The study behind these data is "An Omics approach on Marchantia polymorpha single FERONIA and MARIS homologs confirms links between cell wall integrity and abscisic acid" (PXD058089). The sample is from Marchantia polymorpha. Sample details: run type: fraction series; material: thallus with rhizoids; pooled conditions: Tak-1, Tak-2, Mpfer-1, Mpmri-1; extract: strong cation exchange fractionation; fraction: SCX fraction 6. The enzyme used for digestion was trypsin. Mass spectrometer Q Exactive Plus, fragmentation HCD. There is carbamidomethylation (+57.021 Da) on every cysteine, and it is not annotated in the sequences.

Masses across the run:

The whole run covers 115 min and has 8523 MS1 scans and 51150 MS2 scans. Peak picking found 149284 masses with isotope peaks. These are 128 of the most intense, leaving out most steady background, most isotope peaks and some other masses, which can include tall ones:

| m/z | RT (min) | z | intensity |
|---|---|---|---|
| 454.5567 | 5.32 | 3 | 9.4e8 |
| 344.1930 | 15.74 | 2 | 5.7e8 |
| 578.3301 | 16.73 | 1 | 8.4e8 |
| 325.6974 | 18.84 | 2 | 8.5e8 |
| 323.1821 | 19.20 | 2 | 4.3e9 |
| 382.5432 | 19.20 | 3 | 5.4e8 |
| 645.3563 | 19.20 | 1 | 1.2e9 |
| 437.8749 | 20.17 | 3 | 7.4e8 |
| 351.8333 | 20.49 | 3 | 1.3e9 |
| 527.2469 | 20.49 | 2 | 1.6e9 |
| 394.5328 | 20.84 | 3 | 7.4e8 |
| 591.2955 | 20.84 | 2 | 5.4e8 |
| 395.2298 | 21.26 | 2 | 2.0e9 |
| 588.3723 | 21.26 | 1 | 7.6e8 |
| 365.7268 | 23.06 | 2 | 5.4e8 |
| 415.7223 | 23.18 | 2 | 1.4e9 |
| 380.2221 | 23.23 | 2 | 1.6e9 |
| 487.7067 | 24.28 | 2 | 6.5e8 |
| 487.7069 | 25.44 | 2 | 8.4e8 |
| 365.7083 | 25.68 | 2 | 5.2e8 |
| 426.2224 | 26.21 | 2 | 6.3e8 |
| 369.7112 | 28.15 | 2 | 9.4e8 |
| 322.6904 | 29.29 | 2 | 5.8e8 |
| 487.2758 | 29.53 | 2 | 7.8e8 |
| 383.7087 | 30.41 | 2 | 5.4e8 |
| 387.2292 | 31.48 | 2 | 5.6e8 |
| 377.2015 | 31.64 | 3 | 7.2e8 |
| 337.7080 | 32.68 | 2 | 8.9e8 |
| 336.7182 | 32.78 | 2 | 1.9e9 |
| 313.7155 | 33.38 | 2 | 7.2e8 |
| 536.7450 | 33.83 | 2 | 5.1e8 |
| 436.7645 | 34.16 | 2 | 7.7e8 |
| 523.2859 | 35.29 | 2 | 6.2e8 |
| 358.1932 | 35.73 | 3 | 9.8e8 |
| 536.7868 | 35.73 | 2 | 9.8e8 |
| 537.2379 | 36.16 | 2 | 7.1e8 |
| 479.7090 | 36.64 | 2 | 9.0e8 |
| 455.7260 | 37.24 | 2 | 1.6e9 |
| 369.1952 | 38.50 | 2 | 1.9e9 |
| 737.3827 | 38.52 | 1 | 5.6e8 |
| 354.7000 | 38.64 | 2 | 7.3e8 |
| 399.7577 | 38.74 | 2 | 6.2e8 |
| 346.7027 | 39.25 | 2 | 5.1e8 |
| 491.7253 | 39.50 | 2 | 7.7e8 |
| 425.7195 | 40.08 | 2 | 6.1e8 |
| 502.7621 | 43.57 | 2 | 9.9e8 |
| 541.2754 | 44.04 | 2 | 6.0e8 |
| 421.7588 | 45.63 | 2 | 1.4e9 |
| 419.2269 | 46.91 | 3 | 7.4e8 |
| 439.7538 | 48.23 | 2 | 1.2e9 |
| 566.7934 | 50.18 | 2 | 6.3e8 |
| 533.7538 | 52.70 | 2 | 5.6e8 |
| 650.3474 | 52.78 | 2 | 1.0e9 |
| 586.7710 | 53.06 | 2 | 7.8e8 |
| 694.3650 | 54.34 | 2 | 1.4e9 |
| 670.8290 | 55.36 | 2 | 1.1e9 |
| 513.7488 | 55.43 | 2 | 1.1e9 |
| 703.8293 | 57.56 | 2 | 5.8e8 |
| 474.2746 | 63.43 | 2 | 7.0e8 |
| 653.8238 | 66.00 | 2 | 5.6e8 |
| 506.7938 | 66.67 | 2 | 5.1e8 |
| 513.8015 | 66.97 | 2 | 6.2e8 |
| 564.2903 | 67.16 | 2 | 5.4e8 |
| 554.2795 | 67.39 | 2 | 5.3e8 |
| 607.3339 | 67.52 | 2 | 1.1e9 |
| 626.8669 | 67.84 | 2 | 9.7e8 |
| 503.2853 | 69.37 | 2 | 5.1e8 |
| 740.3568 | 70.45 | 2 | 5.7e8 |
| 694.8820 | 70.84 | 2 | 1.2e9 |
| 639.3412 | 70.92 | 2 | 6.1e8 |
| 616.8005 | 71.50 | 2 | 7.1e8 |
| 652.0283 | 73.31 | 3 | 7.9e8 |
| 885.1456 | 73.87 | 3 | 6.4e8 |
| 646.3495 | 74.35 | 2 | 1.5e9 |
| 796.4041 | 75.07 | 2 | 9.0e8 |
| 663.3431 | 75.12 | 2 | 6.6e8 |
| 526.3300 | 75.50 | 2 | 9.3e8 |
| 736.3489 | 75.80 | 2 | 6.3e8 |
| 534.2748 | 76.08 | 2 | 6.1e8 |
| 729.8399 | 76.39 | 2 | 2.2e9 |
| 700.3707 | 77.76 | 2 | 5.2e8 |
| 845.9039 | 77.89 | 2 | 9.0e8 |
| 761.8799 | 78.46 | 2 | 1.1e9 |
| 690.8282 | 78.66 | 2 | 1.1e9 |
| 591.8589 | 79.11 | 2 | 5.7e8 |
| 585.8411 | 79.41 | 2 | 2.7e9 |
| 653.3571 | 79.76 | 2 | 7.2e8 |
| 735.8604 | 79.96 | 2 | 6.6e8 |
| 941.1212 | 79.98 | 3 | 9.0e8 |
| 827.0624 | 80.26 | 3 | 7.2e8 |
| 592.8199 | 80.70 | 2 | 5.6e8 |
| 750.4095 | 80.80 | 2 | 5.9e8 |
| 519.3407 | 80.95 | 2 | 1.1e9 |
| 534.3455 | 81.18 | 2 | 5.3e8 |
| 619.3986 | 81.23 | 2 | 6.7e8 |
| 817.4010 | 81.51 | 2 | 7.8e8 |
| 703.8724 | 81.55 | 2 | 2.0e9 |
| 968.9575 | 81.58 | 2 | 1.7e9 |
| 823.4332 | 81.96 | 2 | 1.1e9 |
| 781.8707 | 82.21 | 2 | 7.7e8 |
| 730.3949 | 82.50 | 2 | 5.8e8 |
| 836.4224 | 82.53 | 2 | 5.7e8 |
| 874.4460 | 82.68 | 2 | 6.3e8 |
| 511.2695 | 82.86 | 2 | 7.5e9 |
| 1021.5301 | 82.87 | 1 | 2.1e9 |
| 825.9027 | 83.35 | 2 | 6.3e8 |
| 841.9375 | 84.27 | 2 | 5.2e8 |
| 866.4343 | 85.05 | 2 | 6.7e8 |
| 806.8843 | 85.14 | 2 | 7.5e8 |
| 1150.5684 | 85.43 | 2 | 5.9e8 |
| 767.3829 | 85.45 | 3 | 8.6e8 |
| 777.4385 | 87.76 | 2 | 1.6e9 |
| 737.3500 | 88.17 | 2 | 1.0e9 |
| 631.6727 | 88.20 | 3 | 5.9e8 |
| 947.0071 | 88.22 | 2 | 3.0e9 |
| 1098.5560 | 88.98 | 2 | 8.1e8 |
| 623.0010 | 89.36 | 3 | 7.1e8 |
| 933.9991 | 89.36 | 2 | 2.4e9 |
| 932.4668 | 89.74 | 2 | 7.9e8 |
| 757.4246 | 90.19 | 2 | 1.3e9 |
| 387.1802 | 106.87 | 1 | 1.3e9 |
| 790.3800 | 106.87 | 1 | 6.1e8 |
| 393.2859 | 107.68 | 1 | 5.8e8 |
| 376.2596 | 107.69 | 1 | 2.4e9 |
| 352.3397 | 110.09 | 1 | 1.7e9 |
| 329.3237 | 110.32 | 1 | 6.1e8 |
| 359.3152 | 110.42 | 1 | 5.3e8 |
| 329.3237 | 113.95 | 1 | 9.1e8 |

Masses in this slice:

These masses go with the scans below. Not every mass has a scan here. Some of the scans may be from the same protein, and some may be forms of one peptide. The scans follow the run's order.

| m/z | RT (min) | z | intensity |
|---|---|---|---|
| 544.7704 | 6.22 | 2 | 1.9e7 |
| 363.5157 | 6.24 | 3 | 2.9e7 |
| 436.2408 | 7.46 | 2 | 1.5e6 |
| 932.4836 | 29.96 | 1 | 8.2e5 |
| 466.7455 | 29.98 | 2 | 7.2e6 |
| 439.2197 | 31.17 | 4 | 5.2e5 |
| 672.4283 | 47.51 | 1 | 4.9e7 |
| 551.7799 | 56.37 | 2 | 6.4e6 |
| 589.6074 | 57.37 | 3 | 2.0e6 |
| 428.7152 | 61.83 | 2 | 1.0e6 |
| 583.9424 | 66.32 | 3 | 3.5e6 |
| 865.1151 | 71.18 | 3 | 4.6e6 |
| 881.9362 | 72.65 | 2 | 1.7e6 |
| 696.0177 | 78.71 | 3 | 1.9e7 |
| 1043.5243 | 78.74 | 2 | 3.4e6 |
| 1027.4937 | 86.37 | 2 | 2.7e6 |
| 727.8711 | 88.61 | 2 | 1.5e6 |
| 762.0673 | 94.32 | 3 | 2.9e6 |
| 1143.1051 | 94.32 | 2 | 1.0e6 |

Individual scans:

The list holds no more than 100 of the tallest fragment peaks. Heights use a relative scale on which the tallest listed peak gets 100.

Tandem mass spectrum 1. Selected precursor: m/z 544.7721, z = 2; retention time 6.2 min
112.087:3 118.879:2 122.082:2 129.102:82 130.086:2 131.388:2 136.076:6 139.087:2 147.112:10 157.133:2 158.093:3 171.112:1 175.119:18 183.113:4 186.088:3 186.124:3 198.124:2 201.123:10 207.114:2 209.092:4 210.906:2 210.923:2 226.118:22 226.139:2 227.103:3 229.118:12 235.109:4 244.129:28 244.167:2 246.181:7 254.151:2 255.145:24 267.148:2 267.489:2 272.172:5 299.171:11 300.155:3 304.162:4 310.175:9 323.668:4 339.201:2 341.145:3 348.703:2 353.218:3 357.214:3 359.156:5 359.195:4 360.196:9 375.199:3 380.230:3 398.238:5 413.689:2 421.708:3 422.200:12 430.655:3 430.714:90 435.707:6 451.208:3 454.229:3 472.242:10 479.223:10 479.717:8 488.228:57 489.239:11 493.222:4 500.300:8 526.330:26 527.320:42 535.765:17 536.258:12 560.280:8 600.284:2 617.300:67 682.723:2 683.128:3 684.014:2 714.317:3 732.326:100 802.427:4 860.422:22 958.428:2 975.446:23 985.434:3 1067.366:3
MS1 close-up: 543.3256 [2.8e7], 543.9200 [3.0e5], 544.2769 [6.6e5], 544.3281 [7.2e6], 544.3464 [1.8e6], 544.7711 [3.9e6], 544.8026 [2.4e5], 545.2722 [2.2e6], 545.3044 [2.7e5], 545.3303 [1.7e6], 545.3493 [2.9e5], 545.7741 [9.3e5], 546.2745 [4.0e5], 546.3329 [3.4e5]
What each peak is: 732.33 = y7, 430.71 = y8^2, 617.30 = y6, 488.23 = y9^2, 244.13 = internal-DK, 975.45 = y9, 860.42 = y8, 175.12 = y1, 535.77 = p-18^2, 536.26 = p-17^2, 422.20 = y8-17^2, 229.12 = b2, 489.24 = y4, 479.22 = y9-18^2, 201.12 = a2, 472.24 = b4, 479.72 = y9-17^2, 560.28 = y5, 359.16 = internal-DKD, 304.16 = y2, 454.23 = b4-18, 112.09 = imm(R-17), 186.09 = internal-AN, 357.21 = b3, 714.32 = y7-18, 421.71 = y8-18^2, 158.09 = y1-17, 375.20 = y3, 958.43 = y9-17, 339.20 = b3-18
Likeliest peptide: IDKDGANAER [99%]
Source protein: Translation initiation factor IF-2, chloroplastic (AXG93_2189s1110, A0A176WQT9)

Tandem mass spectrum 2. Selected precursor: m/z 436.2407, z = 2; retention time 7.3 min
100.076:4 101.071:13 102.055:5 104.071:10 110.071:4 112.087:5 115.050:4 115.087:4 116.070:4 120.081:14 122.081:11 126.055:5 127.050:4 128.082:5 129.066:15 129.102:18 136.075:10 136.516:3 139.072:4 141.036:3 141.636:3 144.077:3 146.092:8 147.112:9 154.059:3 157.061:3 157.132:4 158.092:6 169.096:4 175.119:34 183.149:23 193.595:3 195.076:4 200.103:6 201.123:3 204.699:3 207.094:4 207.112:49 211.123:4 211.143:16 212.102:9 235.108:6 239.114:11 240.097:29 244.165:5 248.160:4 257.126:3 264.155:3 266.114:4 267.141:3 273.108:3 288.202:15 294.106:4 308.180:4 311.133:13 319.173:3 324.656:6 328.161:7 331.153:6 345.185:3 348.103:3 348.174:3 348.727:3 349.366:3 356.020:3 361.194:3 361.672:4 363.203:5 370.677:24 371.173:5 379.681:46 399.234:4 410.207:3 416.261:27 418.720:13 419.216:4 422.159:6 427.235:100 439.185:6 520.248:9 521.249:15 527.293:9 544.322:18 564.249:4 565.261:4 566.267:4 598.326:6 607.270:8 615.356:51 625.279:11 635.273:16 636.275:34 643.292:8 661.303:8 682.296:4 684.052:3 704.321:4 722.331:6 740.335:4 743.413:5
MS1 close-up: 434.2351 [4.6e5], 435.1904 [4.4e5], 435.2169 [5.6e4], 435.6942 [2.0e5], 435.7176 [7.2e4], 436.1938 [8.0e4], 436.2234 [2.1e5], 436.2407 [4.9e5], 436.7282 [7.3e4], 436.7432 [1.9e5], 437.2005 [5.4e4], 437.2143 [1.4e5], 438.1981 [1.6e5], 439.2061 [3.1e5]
What each peak is: 427.24 = p-18^2, 615.36 = y5, 175.12 = y1, 240.10 = b2-17, 416.26 = y3, 544.32 = y4, 288.20 = y2, 101.07 = a1, 311.13 = b3-17, 239.11 = b2-18, 527.29 = y4-17, 328.16 = b3, 158.09 = y1-17, 598.33 = y5-17, 112.09 = imm(R-17), 743.41 = y6, 399.23 = y3-17, 566.27 = b5-18, 308.18 = y5^2, 257.13 = b2
Likeliest peptide: QQAQQLR [99%]
Source protein: YTH domain-containing protein (Mp_1g00140, A0AAF6AJV1)

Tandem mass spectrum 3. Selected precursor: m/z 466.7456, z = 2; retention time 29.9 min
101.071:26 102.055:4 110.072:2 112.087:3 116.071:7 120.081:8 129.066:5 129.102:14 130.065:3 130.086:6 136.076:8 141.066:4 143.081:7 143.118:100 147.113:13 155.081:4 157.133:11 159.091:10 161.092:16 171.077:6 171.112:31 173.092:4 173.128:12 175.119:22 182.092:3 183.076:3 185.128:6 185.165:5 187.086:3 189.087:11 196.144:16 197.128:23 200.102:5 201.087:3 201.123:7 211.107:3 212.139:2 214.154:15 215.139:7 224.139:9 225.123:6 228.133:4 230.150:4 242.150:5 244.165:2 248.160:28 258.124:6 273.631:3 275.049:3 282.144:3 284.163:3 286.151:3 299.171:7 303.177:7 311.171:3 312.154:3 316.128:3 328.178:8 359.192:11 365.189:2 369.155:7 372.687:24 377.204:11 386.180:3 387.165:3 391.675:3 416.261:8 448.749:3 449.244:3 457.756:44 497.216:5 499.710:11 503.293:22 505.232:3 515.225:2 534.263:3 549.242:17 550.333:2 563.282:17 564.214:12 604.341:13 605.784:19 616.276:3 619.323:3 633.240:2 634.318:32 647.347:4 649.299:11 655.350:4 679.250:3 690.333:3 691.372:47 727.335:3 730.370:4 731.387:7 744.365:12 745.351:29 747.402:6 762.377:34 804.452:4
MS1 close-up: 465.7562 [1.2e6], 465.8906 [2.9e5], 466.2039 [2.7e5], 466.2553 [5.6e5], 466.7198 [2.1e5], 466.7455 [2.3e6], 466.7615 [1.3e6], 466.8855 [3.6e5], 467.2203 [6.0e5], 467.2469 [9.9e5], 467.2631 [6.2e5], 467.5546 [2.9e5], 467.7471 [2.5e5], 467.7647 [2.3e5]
What each peak is: 143.12 = a2, 762.38 = y6, 634.32 = y5, 171.11 = b2, 745.35 = y6-17, 248.16 = y2, 101.07 = imm(Q), 372.69 = y6-18^2, 563.28 = y4, 129.10 = y1-18, 147.11 = y1, 744.37 = y6-18, 377.20 = y3, 359.19 = y3-18, 159.09 = imm(W), 299.17 = b3, 369.16 = internal-AWE-18, 130.09 = y1-17, 230.15 = y2-18, 102.06 = imm(E), 386.18 = internal-QAW, 387.17 = internal-AWE, 282.14 = y4^2, 273.63 = y4-17^2, 515.23 = internal-QAWE
Likeliest peptide: AVQAWETK [99%]
Source protein: Glutathione S-transferase C-terminal domain-containing protein (Mp_3g19170, A0AAF6B2G5)

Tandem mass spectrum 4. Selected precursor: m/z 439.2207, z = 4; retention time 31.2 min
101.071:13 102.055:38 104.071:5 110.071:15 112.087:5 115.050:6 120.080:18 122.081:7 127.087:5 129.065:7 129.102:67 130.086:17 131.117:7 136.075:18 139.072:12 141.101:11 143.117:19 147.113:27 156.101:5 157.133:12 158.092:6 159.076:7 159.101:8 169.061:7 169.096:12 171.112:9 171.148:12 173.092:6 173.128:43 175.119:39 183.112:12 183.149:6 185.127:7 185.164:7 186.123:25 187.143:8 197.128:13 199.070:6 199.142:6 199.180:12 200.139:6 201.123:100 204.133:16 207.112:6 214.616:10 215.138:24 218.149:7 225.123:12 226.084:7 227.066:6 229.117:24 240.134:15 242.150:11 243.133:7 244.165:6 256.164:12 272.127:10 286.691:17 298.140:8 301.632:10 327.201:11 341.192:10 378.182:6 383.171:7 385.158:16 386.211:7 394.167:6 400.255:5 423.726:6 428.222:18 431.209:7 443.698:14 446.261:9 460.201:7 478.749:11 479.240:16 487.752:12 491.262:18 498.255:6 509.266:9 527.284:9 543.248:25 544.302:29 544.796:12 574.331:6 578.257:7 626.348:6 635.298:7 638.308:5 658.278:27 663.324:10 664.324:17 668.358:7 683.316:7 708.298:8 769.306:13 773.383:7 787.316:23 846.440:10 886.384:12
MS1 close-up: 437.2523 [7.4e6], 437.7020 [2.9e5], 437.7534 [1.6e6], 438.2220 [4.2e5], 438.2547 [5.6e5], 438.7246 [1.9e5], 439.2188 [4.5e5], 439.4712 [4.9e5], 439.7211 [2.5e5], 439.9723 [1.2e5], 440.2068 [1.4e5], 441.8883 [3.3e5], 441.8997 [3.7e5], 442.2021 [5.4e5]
What each peak is: 129.10 = y1-18, 102.06 = imm(E), 658.28 = y6, 147.11 = y1, 543.25 = y5, 186.12 = y2-18, 215.14 = a2, 787.32 = y7, 428.22 = y4, 130.09 = y1-17, 385.16 = y7-18^2, 204.13 = y2, 110.07 = imm(H), 443.70 = y8^2, 769.31 = y7-18, 886.38 = y8, 225.12 = b2-18, 341.19 = y3, 272.13 = y5^2, 214.62 = y4^2, 298.14 = internal-PAE, 243.13 = b2, 668.36 = b6, 683.32 = y13-18^2, 498.26 = internal-PAETV, 394.17 = y7^2
Likeliest peptide: LEKPAETVVEDN(+0.98)SHGK [99%]
Source protein: YTH domain-containing protein (Mp_1g00140, A0AAF6AJV1)

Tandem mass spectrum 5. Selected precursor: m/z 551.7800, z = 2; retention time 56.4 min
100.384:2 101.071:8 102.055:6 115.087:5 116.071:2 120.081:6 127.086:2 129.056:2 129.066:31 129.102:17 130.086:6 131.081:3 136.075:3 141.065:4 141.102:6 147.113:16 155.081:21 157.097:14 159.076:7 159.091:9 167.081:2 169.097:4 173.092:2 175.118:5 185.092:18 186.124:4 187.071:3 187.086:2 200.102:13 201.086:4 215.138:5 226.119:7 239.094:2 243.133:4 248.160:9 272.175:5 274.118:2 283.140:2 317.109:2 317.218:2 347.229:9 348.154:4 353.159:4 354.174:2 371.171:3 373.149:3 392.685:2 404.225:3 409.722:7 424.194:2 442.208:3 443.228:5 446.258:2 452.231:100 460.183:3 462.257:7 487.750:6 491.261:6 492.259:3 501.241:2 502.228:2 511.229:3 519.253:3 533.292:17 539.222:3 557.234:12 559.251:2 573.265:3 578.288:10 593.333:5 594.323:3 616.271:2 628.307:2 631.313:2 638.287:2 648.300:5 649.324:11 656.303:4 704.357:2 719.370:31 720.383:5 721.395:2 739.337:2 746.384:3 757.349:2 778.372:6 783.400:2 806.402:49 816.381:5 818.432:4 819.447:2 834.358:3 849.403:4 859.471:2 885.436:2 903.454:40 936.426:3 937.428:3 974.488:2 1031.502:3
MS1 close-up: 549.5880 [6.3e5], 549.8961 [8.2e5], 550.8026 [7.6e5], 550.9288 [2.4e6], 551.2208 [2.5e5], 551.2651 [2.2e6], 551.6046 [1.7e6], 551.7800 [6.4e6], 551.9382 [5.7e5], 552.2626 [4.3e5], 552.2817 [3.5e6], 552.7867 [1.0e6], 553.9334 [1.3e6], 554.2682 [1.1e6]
What each peak is: 452.23 = y8^2, 806.40 = y7, 903.45 = y8, 129.07 = b2, 719.37 = y6, 185.09 = internal-PS, 129.10 = y1-18, 533.29 = y5, 147.11 = y1, 157.10 = internal-PS-28, 200.10 = b3, 557.23 = internal-PSWAD, 347.23 = y3, 248.16 = y2, 159.09 = imm(W), 101.07 = a2, 462.26 = y4, 159.08 = internal-AD-28, 226.12 = internal-GAP, 487.75 = y9^2, 130.09 = y1-17, 141.10 = internal-AP-28, 443.23 = y8-18^2, 656.30 = internal-PSWADV, 169.10 = internal-AP, 353.16 = internal-PSW-18, 371.17 = internal-PSW, 187.07 = internal-AD, 442.21 = internal-APSW, 373.15 = internal-WAD, 460.18 = internal-SWAD, 274.12 = internal-SW, 885.44 = y8-18, 167.08 = internal-PS-18, 974.49 = y9
Likeliest peptide: AGAPSWADVTK [99%]
Source protein: YTH domain-containing protein (Mp_1g00140, A0AAF6AJV1)
Probable co-eluting peptide: WISDNVSAEASSQTR, charge 3, m/z 550.93; its peaks: 175.12 = y1, 404.23 = y3, 502.23 = b4, 578.29 = y5, 616.27 = b5, 649.32 = y6, 778.37 = y7, 849.40 = y8

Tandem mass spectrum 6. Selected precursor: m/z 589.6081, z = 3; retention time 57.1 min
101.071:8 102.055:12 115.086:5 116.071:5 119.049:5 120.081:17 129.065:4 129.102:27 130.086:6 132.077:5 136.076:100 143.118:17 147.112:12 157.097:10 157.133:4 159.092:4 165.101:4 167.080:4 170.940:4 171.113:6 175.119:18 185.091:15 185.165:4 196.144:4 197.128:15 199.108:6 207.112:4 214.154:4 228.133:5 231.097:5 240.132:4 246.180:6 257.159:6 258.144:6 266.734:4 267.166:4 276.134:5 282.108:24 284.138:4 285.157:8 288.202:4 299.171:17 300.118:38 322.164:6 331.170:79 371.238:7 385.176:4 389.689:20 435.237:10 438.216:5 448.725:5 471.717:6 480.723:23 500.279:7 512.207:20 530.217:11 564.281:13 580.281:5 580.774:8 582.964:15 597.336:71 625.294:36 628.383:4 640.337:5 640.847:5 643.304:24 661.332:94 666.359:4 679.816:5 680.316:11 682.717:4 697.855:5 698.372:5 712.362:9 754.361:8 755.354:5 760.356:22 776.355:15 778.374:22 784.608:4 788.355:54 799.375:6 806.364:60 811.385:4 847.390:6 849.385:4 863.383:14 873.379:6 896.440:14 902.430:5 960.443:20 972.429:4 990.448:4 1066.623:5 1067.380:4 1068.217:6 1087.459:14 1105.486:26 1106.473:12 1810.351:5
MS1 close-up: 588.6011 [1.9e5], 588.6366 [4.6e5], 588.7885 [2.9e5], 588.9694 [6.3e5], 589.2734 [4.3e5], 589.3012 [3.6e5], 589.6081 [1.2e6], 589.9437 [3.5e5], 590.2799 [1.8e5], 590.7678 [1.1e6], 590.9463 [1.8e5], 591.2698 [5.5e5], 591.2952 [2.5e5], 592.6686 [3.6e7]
What each peak is: 136.08 = imm(Y), 661.33 = y5, 331.17 = y5^2, 597.34 = y5-64, 806.36 = b6, 788.36 = b6-18, 300.12 = internal-PSD, 625.29 = b5-18, 1105.49 = b9, 643.30 = b5, 282.11 = internal-PSD-18, 480.72 = y8^2, 778.37 = a6, 512.21 = b4-18, 960.44 = y8, 175.12 = y1, 299.17 = y5-64^2, 776.36 = y6, 185.09 = internal-PS, 863.38 = y7, 896.44 = y8-64, 1087.46 = b9-18, 564.28 = y4, 1106.47 = y9-17, 102.06 = a1, 530.22 = b4, 435.24 = y3, 157.10 = internal-PS-28, 712.36 = y6-64, 754.36 = y12^2, 371.24 = y3-64, 500.28 = y4-64, 471.72 = y8-18^2, 322.16 = y5-18^2, 231.10 = a2, 448.73 = y8-64^2, 167.08 = internal-PS-18, 990.45 = b8, 288.20 = y2, 972.43 = b8-18
Likeliest peptide: EEDRLYPSDPEM(+15.99)LR selected as M+1 [99%]
Source protein: Glutathione S-transferase C-terminal domain-containing protein (Mp_3g19170, A0AAF6B2G5)

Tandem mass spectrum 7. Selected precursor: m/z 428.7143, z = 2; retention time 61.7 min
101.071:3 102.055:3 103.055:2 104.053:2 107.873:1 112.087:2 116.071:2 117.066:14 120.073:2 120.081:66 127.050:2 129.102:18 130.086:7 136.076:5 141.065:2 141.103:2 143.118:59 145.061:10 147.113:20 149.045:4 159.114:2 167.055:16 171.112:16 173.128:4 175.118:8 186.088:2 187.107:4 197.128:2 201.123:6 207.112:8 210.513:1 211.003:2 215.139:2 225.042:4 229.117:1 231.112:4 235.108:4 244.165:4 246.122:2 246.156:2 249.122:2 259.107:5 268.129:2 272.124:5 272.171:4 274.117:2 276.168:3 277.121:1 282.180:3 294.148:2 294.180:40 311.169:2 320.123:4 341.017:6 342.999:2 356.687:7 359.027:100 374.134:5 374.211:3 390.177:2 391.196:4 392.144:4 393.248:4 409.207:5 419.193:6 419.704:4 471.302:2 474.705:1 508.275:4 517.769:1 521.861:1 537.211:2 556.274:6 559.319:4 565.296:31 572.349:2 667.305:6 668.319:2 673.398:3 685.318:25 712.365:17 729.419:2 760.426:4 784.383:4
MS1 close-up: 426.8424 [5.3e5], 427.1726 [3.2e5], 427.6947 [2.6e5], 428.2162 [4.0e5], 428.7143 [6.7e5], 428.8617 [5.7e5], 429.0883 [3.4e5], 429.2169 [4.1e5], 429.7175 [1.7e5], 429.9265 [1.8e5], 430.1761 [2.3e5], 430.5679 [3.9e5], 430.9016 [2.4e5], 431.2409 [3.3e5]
What each peak is: 120.08 = imm(F), 294.18 = y2, 565.30 = y5, 147.11 = y1, 129.10 = y1-18, 712.37 = y6, 117.07 = a2, 145.06 = b2, 356.69 = y6^2, 130.09 = y1-17, 419.19 = internal-FGDV, 272.12 = internal-GDV, 320.12 = internal-FGD, 391.20 = y7-18^2, 508.28 = y4, 393.25 = y3, 419.70 = p-18^2, 276.17 = y2-18, 127.05 = b2-18, 274.12 = b3-18
Likeliest peptide: GSFGDVFK [99%]
Source protein: non-specific serine/threonine protein kinase (AXG93_2587s1440, A0A176WQP5)

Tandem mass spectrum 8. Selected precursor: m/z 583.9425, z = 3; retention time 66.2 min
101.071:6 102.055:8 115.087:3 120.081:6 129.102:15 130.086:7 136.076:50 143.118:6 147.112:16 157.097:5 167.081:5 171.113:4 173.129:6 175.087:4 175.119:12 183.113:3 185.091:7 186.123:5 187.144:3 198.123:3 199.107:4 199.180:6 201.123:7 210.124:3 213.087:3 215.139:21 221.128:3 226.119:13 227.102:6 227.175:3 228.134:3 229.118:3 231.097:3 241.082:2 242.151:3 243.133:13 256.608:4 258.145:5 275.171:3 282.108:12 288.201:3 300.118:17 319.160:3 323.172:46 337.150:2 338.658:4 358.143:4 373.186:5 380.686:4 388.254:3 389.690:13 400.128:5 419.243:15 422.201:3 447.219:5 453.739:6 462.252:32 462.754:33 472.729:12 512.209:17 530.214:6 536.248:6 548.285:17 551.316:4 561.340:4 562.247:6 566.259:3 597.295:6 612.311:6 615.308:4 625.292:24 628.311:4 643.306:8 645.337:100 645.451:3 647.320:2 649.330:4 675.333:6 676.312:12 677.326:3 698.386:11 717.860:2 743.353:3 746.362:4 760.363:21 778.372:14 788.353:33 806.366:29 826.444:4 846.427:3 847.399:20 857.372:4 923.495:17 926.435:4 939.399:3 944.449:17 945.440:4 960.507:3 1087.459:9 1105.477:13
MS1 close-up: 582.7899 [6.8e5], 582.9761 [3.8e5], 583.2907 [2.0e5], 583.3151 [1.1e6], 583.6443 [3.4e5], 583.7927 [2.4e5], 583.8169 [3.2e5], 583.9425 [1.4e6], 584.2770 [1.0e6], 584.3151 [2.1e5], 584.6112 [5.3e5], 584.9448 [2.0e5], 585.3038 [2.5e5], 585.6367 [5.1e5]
What each peak is: 645.34 = y5, 136.08 = imm(Y), 323.17 = y5^2, 788.35 = b13^2, 806.37 = b6, 625.29 = b5-18, 760.36 = y6, 847.40 = y7, 944.45 = y8, 548.29 = y4, 512.21 = b4-18, 300.12 = internal-PSD, 419.24 = y3, 778.37 = a6, 1105.48 = b9, 472.73 = y8^2, 282.11 = internal-PSD-18, 175.12 = y1, 1087.46 = b9-18, 643.31 = b5, 102.06 = a1, 185.09 = internal-PS, 530.21 = b4, 227.10 = internal-PE, 157.10 = internal-PS-28, 167.08 = internal-PS-18, 199.11 = internal-PE-28, 926.44 = y8-18, 746.36 = y12^2, 256.61 = b4-18^2, 628.31 = y5-17, 380.69 = y6^2, 358.14 = internal-PEM, 615.31 = a5, 288.20 = y2, 210.12 = y3^2, 213.09 = internal-DP, 231.10 = a2, 241.08 = b2-18
Likeliest peptide: EEDRLYPSDPEMLR [99%]
Source protein: Glutathione S-transferase C-terminal domain-containing protein (Mp_3g19170, A0AAF6B2G5)
Probable co-eluting peptide: VTISKDDSIILDGAGDK, charge 3, m/z 582.98; its peaks: 147.11 = y1, 201.12 = b2, 319.16 = y3, 447.22 = y5, 562.25 = y6, 675.33 = y7

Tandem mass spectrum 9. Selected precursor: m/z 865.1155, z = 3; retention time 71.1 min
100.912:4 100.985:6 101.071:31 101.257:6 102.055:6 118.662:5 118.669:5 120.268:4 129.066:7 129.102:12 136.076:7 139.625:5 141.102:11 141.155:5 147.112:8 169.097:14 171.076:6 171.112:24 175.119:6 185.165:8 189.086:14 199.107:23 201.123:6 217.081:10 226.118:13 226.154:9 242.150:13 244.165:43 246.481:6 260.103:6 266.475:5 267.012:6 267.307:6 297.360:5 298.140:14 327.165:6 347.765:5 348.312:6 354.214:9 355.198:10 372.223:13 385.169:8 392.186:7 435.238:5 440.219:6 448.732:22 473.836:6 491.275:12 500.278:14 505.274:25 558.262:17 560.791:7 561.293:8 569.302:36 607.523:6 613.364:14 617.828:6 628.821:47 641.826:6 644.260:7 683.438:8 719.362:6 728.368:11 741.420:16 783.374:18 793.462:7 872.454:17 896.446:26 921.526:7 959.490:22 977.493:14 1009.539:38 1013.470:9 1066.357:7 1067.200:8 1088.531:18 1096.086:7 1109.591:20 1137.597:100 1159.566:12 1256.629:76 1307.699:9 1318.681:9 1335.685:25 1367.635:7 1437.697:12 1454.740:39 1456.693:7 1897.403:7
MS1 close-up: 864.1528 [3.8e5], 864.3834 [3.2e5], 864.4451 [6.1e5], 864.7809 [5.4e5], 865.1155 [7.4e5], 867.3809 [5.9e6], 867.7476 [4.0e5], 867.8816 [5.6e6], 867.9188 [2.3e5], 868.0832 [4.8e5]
What each peak is: 1137.60 = b10, 1256.63 = y11, 628.82 = y11^2, 244.17 = y2, 1454.74 = y13, 1009.54 = b9, 569.30 = b10^2, 101.07 = imm(Q), 896.45 = b8, 1335.69 = b12, 505.27 = b9^2, 171.11 = internal-PT-28, 199.11 = internal-PT, 959.49 = y8, 448.73 = b8^2, 783.37 = b7, 1088.53 = y9, 558.26 = b5, 872.45 = y7, 741.42 = y6, 613.36 = y5, 169.10 = internal-PA, 298.14 = internal-PAE, 189.09 = a2, 500.28 = y4, 242.15 = internal-QL, 226.12 = internal-PQ, 372.22 = y3, 1159.57 = y10, 129.10 = y1-18, 1437.70 = y13-17, 141.10 = internal-PA-28, 217.08 = b2, 355.20 = y3-17, 226.15 = y2-18, 1307.70 = a12, 1318.68 = b12-17, 354.21 = y3-18, 561.29 = b10-17^2+i, 147.11 = y1, 385.17 = internal-PAES, 392.19 = b7^2, 560.79 = b10-17^2, 327.17 = internal-QPT, 440.22 = b8-17^2, 617.83 = b11^2, 719.36 = y13-17^2, 102.06 = imm(E), 260.10 = internal-MQ
Likeliest peptide: SEQGRPQLLQPTPAESMQLQQPK selected as M+2 [99%]
Source protein: YTH domain-containing protein (Mp_1g00140, A0AAF6AJV1)

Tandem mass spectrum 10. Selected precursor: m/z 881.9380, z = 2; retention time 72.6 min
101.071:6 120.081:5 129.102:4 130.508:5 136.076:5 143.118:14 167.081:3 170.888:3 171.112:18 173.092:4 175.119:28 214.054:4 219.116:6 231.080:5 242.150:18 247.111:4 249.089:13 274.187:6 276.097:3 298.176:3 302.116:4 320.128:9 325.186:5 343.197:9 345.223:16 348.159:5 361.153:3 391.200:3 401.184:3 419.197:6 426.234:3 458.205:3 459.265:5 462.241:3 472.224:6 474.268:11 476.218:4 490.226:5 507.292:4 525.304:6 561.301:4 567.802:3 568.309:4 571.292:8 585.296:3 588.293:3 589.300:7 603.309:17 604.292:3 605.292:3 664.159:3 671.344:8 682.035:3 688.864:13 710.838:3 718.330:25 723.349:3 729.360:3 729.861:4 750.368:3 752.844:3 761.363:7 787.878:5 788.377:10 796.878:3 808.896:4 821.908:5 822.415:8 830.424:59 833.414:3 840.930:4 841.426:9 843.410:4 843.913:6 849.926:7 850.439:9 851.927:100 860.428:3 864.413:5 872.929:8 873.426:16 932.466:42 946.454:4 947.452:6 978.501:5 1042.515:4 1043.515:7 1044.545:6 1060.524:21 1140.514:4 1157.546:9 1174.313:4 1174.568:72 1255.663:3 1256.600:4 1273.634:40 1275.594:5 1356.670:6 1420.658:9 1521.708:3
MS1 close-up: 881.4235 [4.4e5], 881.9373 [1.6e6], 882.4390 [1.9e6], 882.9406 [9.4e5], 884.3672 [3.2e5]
What each peak is: 1174.57 = y10, 1273.63 = y11, 175.12 = y1, 718.33 = y6, 1060.52 = y9, 242.15 = b3, 171.11 = b2, 603.31 = y5, 345.22 = y3, 873.43 = p-17^2, 143.12 = a2, 249.09 = internal-TM(+15.99), 474.27 = y4, 788.38 = y14-17^2, 1157.55 = y10-17, 1420.66 = y12, 320.13 = internal-ATM(+15.99), 343.20 = b4, 571.29 = b6-18, 872.93 = p-18^2, 761.36 = y13^2, 589.30 = b6, 101.07 = imm(Q), 1356.67 = y12-64, 525.30 = b6-64, 472.22 = b5-18, 419.20 = internal-ATM(+15.99)V, 274.19 = y2, 219.12 = internal-M(+15.99)V-28, 490.23 = b5, 231.08 = internal-TM(+15.99)-18, 325.19 = b4-18, 787.88 = y14-18^2, 348.16 = internal-TM(+15.99)V, 247.11 = internal-M(+15.99)V, 1256.60 = y11-17, 1042.52 = y9-18, 173.09 = internal-AT, 729.86 = y13-64^2+i, 561.30 = a6, 302.12 = internal-ATM(+15.99)-18, 1521.71 = y13, 796.88 = y14^2, 426.23 = b5-64, 361.15 = internal-M(+15.99)VN, 710.84 = y12^2, 585.30 = y5-18, 752.84 = y13-17^2, 729.36 = y13-64^2
Likeliest peptide: GIATM(+15.99)VNQTLDEEAVR [99%]
Source protein: Translation initiation factor IF-2, chloroplastic (AXG93_2189s1110, A0A176WQT9)

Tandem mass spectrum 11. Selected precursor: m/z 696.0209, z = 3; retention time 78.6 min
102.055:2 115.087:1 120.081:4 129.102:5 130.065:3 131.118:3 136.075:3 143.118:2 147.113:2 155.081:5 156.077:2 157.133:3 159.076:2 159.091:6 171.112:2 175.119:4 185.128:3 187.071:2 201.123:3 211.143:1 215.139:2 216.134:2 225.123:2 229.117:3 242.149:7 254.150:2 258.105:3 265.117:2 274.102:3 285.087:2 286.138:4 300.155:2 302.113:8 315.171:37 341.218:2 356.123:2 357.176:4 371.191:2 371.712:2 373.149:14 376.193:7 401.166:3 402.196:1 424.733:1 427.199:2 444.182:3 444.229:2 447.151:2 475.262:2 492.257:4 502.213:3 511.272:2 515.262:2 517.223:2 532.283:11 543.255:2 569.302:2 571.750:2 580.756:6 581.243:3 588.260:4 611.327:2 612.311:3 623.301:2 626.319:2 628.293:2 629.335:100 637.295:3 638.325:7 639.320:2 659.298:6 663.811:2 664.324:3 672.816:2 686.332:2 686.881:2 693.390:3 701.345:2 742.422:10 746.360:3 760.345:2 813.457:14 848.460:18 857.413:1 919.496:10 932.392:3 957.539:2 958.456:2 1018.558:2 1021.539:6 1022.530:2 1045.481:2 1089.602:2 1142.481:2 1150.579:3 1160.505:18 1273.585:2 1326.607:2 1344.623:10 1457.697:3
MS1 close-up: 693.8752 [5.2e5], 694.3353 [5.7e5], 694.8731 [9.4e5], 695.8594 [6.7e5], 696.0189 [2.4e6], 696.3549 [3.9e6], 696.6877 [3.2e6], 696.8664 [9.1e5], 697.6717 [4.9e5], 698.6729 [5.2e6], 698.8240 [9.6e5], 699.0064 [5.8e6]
What each peak is: 629.34 = y7, 315.17 = y7^2, 1160.51 = b12, 813.46 = y9, 532.28 = y6, 1344.62 = b14, 742.42 = y8, 376.19 = y4, 580.76 = b12^2, 659.30 = b7, 155.08 = internal-PG, 588.26 = b6, 175.12 = y1, 286.14 = internal-GDL, 229.12 = internal-DL, 157.13 = internal-IA-28, 932.39 = b10, 201.12 = internal-DL-28, 637.30 = b13^2, 612.31 = y7-17, 1457.70 = b15, 274.10 = internal-TGD, 401.17 = internal-GDLD, 185.13 = internal-IA, 1273.59 = b13, 1045.48 = b11, 475.26 = y5, 663.81 = b14-18^2, 371.71 = y8^2, 628.29 = b13-18^2, 760.35 = b8, 254.15 = internal-PGV, 1326.61 = b14-18, 159.08 = internal-TG, 571.75 = b12-18^2, 216.13 = b2, 187.07 = internal-DA, 611.33 = y7-18, 672.82 = b14^2, 517.22 = b5, 300.16 = internal-DIA, 402.20 = b4, 211.14 = internal-IP
Likeliest peptide: SKDADAATGDLDIAIPGVGSGR [99%]
Source protein: Translation initiation factor IF-2, chloroplastic (AXG93_2189s1110, A0A176WQT9)

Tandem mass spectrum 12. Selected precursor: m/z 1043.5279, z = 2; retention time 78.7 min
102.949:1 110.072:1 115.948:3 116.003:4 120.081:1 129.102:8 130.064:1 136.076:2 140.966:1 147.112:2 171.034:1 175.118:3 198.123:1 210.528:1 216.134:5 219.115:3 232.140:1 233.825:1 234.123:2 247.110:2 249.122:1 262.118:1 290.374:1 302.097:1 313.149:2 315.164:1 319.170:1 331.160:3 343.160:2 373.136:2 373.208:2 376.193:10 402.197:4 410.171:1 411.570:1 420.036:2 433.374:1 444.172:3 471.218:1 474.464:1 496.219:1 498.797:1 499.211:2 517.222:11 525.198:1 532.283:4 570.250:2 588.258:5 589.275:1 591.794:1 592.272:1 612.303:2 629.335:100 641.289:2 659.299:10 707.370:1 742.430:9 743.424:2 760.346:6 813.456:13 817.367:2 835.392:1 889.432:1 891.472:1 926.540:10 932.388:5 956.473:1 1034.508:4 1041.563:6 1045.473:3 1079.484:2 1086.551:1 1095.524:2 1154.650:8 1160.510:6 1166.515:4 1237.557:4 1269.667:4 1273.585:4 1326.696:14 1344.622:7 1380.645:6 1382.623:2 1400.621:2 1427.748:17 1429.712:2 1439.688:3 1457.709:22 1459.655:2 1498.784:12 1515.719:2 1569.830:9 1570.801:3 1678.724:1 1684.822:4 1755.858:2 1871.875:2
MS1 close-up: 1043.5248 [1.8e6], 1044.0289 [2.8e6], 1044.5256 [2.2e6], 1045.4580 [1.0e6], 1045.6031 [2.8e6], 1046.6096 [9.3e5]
The same neutral mass as scan 11, at another charge and at about the same time. Shared peaks include that scan's b13, b14, b15, y1, y4, y6, y7 and y9.
What each peak is: 629.34 = y7, 1457.71 = b15, 1427.75 = y15, 1326.70 = y14, 813.46 = y9, 1498.78 = y16, 517.22 = b5, 926.54 = y10, 659.30 = b7, 376.19 = y4, 1569.83 = y17, 1154.65 = y12, 1344.62 = b14, 760.35 = b8, 1041.56 = y11, 1160.51 = b12, 588.26 = b6, 932.39 = b10, 216.13 = b2, 402.20 = b4, 1034.51 = p-18^2, 1273.59 = b13, 532.28 = y6, 1269.67 = y13, 1439.69 = b15-18, 331.16 = b3, 175.12 = y1, 1045.47 = b11, 612.30 = y7-17, 1429.71 = a15, 499.21 = b5-18, 313.15 = b3-18, 641.29 = b7-18, 570.25 = b6-18, 373.14 = internal-DADA, 817.37 = b9, 232.14 = y2, 956.47 = b21^2, 198.12 = b2-18, 302.10 = internal-DAD, 319.17 = y3, 315.16 = internal-KDA
Likeliest peptide: SKDADAATGDLDIAIPGVGSGR [99%]
Source protein: Translation initiation factor IF-2, chloroplastic (AXG93_2189s1110, A0A176WQT9)

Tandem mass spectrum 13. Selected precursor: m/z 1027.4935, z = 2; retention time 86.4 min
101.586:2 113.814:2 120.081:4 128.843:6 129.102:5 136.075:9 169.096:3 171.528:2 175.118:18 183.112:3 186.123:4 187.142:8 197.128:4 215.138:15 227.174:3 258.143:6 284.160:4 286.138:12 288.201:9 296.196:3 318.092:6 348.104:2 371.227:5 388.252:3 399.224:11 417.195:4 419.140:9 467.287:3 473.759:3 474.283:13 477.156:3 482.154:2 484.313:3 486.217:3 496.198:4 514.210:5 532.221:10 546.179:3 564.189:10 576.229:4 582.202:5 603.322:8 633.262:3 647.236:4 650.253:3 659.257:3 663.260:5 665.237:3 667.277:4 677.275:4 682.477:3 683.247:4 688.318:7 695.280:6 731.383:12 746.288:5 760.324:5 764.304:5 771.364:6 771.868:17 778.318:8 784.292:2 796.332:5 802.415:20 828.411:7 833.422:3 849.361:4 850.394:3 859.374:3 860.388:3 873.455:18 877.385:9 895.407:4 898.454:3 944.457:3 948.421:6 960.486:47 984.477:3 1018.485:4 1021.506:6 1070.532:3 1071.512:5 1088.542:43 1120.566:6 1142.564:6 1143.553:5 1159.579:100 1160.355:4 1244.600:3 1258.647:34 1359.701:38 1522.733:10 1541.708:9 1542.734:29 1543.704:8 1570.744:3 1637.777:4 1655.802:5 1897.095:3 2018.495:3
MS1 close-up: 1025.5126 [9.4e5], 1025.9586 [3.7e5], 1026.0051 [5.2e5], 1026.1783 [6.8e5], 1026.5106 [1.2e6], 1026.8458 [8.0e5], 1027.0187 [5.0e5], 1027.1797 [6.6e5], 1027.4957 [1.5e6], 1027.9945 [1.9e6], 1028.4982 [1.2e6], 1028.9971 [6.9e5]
What each peak is: 1159.58 = y10, 960.49 = y8, 1088.54 = y9, 1359.70 = y12, 1258.65 = y11, 802.42 = y6, 175.12 = y1, 873.46 = y7, 215.14 = b2, 474.28 = y3, 731.38 = y5, 532.22 = b5, 877.39 = b8-18, 419.14 = internal-TSDD, 136.08 = imm(Y), 288.20 = y2, 603.32 = y4, 778.32 = b7-18, 187.14 = a2, 948.42 = b9-18, 695.28 = b6, 318.09 = internal-SDD, 514.21 = b5-18, 796.33 = b7, 1071.51 = y9-17, 1018.49 = p-18^2, 284.16 = b3-18, 1637.78 = y14, 197.13 = b2-18, 677.28 = b6-18, 417.20 = b4, 895.41 = b8, 1070.53 = y9-18
Likeliest peptide: LTSDDYTVAQSAAQEWLR [99%]
Source protein: Proline iminopeptidase (AXG93_3205s1060, A0A176WNG1)

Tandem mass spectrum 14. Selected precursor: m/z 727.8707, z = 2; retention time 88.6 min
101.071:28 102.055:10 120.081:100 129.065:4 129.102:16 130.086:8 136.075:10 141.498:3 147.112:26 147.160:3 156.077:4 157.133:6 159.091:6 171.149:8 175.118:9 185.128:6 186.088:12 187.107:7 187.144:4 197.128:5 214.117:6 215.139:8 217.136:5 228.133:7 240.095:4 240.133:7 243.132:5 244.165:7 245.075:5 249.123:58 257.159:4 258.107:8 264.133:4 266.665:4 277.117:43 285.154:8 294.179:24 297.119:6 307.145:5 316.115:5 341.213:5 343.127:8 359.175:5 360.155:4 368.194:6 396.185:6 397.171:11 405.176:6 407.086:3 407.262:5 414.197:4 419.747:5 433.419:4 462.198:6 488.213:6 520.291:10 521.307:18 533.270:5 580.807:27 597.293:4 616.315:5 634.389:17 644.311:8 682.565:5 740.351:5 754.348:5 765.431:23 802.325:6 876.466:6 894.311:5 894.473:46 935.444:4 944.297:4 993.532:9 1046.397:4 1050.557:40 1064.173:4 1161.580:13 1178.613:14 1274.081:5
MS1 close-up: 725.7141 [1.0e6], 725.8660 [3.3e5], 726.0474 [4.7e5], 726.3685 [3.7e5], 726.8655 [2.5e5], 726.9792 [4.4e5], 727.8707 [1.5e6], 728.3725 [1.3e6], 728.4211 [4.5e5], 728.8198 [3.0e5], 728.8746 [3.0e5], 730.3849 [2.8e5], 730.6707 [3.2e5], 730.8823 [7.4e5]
What each peak is: 120.08 = imm(F), 249.12 = a2, 894.47 = y7, 277.12 = b2, 1050.56 = y9, 101.07 = imm(Q), 580.81 = y10-18^2, 147.11 = y1, 294.18 = y2, 765.43 = y6, 521.31 = y4, 634.39 = y5, 129.10 = y1-18, 1178.61 = y10, 186.09 = internal-QG, 102.06 = imm(E), 993.53 = y8, 130.09 = y1-17, 258.11 = internal-EQ, 285.15 = internal-QGV, 228.13 = internal-LN, 405.18 = b3, 876.47 = y7-18, 488.21 = internal-EMLN, 462.20 = b4, 407.26 = y3, 359.18 = internal-MLN, 360.16 = internal-VEM, 414.20 = internal-EQGV, 240.10 = internal-EQ-18
Likeliest peptide: FEQGVEMLNIFK [99%]
Source protein: YTH domain-containing protein (Mp_1g00140, A0AAF6AJV1)

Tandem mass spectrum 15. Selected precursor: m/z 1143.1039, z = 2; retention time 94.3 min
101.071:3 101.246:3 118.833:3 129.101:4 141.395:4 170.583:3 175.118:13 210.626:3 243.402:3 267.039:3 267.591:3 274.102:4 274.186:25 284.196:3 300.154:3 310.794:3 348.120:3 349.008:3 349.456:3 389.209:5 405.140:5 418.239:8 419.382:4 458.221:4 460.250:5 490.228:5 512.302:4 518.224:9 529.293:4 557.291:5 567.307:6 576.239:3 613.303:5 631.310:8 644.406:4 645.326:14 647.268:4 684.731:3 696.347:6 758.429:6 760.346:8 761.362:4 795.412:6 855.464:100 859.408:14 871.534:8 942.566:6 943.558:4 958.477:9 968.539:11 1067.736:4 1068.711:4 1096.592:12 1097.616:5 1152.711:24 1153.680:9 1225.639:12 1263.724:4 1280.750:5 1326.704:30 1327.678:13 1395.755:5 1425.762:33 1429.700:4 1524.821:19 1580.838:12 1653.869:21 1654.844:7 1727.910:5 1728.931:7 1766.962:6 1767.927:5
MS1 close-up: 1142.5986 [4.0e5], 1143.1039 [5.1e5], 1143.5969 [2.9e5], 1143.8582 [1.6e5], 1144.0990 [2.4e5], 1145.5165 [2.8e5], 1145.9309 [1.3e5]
What each peak is: 855.46 = y8, 1425.76 = y13, 1326.70 = y12, 274.19 = y2, 1653.87 = y15, 1524.82 = y14, 645.33 = y6, 859.41 = b8, 175.12 = y1, 1096.59 = y10, 1225.64 = y11, 968.54 = y9, 958.48 = b9, 518.22 = b5, 760.35 = b7, 631.31 = b6, 1766.96 = y16, 758.43 = y7, 567.31 = b6-64, 696.35 = b7-64, 490.23 = a5, 460.25 = y4, 389.21 = y3, 405.14 = b4, 613.30 = b6-18, 1429.70 = b13, 458.22 = internal-VTEQ, 300.15 = internal-EGL, 284.20 = internal-GLL, 348.12 = b3, 101.07 = imm(Q)
Likeliest peptide: AM(+15.99)EGLLEVVTEQIPIGQADVR selected as M+1 [99%]
Source protein: Translation initiation factor IF-2, chloroplastic (AXG93_2189s1110, A0A176WQT9)

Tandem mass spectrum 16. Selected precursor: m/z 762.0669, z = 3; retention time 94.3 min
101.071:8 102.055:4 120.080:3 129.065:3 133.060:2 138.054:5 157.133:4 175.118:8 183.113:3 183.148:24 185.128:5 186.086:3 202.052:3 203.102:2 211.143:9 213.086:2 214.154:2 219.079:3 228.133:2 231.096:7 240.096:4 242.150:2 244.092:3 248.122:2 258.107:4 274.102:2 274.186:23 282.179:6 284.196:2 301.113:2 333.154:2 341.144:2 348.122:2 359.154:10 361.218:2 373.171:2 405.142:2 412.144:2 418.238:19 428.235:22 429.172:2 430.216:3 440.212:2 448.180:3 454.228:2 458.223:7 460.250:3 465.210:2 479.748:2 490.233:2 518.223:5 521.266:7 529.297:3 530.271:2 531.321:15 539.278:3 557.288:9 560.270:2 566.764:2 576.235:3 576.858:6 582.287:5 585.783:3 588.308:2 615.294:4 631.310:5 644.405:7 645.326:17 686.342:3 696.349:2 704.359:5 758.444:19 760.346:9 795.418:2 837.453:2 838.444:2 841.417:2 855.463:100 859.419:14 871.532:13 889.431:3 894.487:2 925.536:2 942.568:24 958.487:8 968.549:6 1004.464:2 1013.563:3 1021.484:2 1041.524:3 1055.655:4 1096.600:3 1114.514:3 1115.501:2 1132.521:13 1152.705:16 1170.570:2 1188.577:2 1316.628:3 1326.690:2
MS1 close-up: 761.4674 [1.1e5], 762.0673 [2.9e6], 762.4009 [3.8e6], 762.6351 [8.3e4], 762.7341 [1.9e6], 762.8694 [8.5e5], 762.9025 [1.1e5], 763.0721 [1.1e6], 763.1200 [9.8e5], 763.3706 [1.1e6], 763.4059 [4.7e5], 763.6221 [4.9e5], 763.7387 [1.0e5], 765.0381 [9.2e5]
What each peak is: 855.46 = y8, 183.15 = internal-IP-28, 274.19 = y2, 428.24 = y8^2, 645.33 = y6, 859.42 = b8, 359.15 = internal-TEQ, 760.35 = b7, 211.14 = internal-IP, 175.12 = y1, 958.49 = b9, 101.07 = imm(Q), 231.10 = internal-TE, 968.55 = y9, 518.22 = b5, 631.31 = b6, 582.29 = internal-PIGQAD, 102.06 = imm(E), 258.11 = internal-EQ, 240.10 = internal-EQ-18, 219.08 = b2, 186.09 = internal-GQ, 1316.63 = b12, 1041.52 = b10-18, 1096.60 = y10, 460.25 = y4, 284.20 = internal-GLL, 1170.57 = b11-18, 837.45 = y8-18, 490.23 = a5, 348.12 = b3, 841.42 = b8-18, 213.09 = internal-TE-18, 838.44 = y8-17, 454.23 = b5-64, 894.49 = b9-64, 795.42 = b8-64, 1326.69 = y12, 203.10 = internal-TE-28, 341.14 = b4-64, 588.31 = y5, 242.15 = internal-QI, 405.14 = b4, 1188.58 = b11, 696.35 = b7-64, 214.15 = internal-QI-28
Likeliest peptide: AM(+15.99)EGLLEVVTEQIPIGQADVR [99%]
Source protein: Translation initiation factor IF-2, chloroplastic (AXG93_2189s1110, A0A176WQT9)
Probable co-eluting peptide: LASGEVFGQDQPIALNLLGSVR, charge 3, m/z 762.08; its peaks: 185.13 = b2, 361.22 = y3, 418.24 = y4, 458.22 = b5, 531.32 = y5, 557.29 = b6, 644.41 = y6, 704.36 = b7, 758.44 = y7, 871.53 = y8, 889.43 = b9, 942.57 = y9, 1004.46 = b10, 1055.66 = y10, 1132.52 = b11, 1152.71 = y11

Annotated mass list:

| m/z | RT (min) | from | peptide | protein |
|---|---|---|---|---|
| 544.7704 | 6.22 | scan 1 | IDKDGANAER | Translation initiation factor IF-2, chloroplastic (A0A176WQT9) |
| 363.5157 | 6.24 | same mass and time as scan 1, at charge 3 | IDKDGANAER | Translation initiation factor IF-2, chloroplastic (A0A176WQT9) |
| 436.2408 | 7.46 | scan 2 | QQAQQLR | YTH domain-containing protein (A0AAF6AJV1) |
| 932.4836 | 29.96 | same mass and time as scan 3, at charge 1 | AVQAWETK | Glutathione S-transferase C-terminal domain-containing protein (A0AAF6B2G5) |
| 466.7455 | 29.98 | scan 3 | AVQAWETK | Glutathione S-transferase C-terminal domain-containing protein (A0AAF6B2G5) |
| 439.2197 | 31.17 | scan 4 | LEKPAETVVEDN(+0.98)SHGK | YTH domain-containing protein (A0AAF6AJV1) |
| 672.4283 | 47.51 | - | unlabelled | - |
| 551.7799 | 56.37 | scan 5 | AGAPSWADVTK | YTH domain-containing protein (A0AAF6AJV1) |
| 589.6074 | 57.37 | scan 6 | EEDRLYPSDPEM(+15.99)LR selected as M+1 | Glutathione S-transferase C-terminal domain-containing protein (A0AAF6B2G5) |
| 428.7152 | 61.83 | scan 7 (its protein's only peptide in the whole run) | GSFGDVFK | non-specific serine/threonine protein kinase (A0A176WQP5) (rests on one peptide) |
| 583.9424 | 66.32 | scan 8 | EEDRLYPSDPEMLR | Glutathione S-transferase C-terminal domain-containing protein (A0AAF6B2G5) |
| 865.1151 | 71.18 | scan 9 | SEQGRPQLLQPTPAESMQLQQPK selected as M+2 | YTH domain-containing protein (A0AAF6AJV1) |
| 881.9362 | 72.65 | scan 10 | GIATM(+15.99)VNQTLDEEAVR | Translation initiation factor IF-2, chloroplastic (A0A176WQT9) |
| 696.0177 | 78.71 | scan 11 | SKDADAATGDLDIAIPGVGSGR | Translation initiation factor IF-2, chloroplastic (A0A176WQT9) |
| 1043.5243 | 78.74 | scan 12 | SKDADAATGDLDIAIPGVGSGR | Translation initiation factor IF-2, chloroplastic (A0A176WQT9) |
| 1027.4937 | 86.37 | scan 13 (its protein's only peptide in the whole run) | LTSDDYTVAQSAAQEWLR | Proline iminopeptidase (A0A176WNG1) (rests on one peptide) |
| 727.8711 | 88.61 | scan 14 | FEQGVEMLNIFK | YTH domain-containing protein (A0AAF6AJV1) |
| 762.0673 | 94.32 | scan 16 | AM(+15.99)EGLLEVVTEQIPIGQADVR | Translation initiation factor IF-2, chloroplastic (A0A176WQT9) |
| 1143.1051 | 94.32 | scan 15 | AM(+15.99)EGLLEVVTEQIPIGQADVR selected as M+1 | Translation initiation factor IF-2, chloroplastic (A0A176WQT9) |

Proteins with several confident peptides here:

- Scans 1, 10, 11, 12, 15 and 16: 4 peptides of Translation initiation factor IF-2, chloroplastic (AXG93_2189s1110, A0A176WQT9). These scans cover residues 418-439, 499-514, 668-677 and 957-977 of its 1081 residues.
- Scans 2, 4, 5, 9 and 14: 5 peptides of YTH domain-containing protein (Mp_1g00140, A0AAF6AJV1). These scans cover residues 264-274, 588-599, 628-634, 654-676 and 680-695 of its 778 residues.
- Scans 3, 6 and 8: 2 peptides of Glutathione S-transferase C-terminal domain-containing protein (Mp_3g19170, A0AAF6B2G5). These scans cover residues 92-113 of its 268 residues.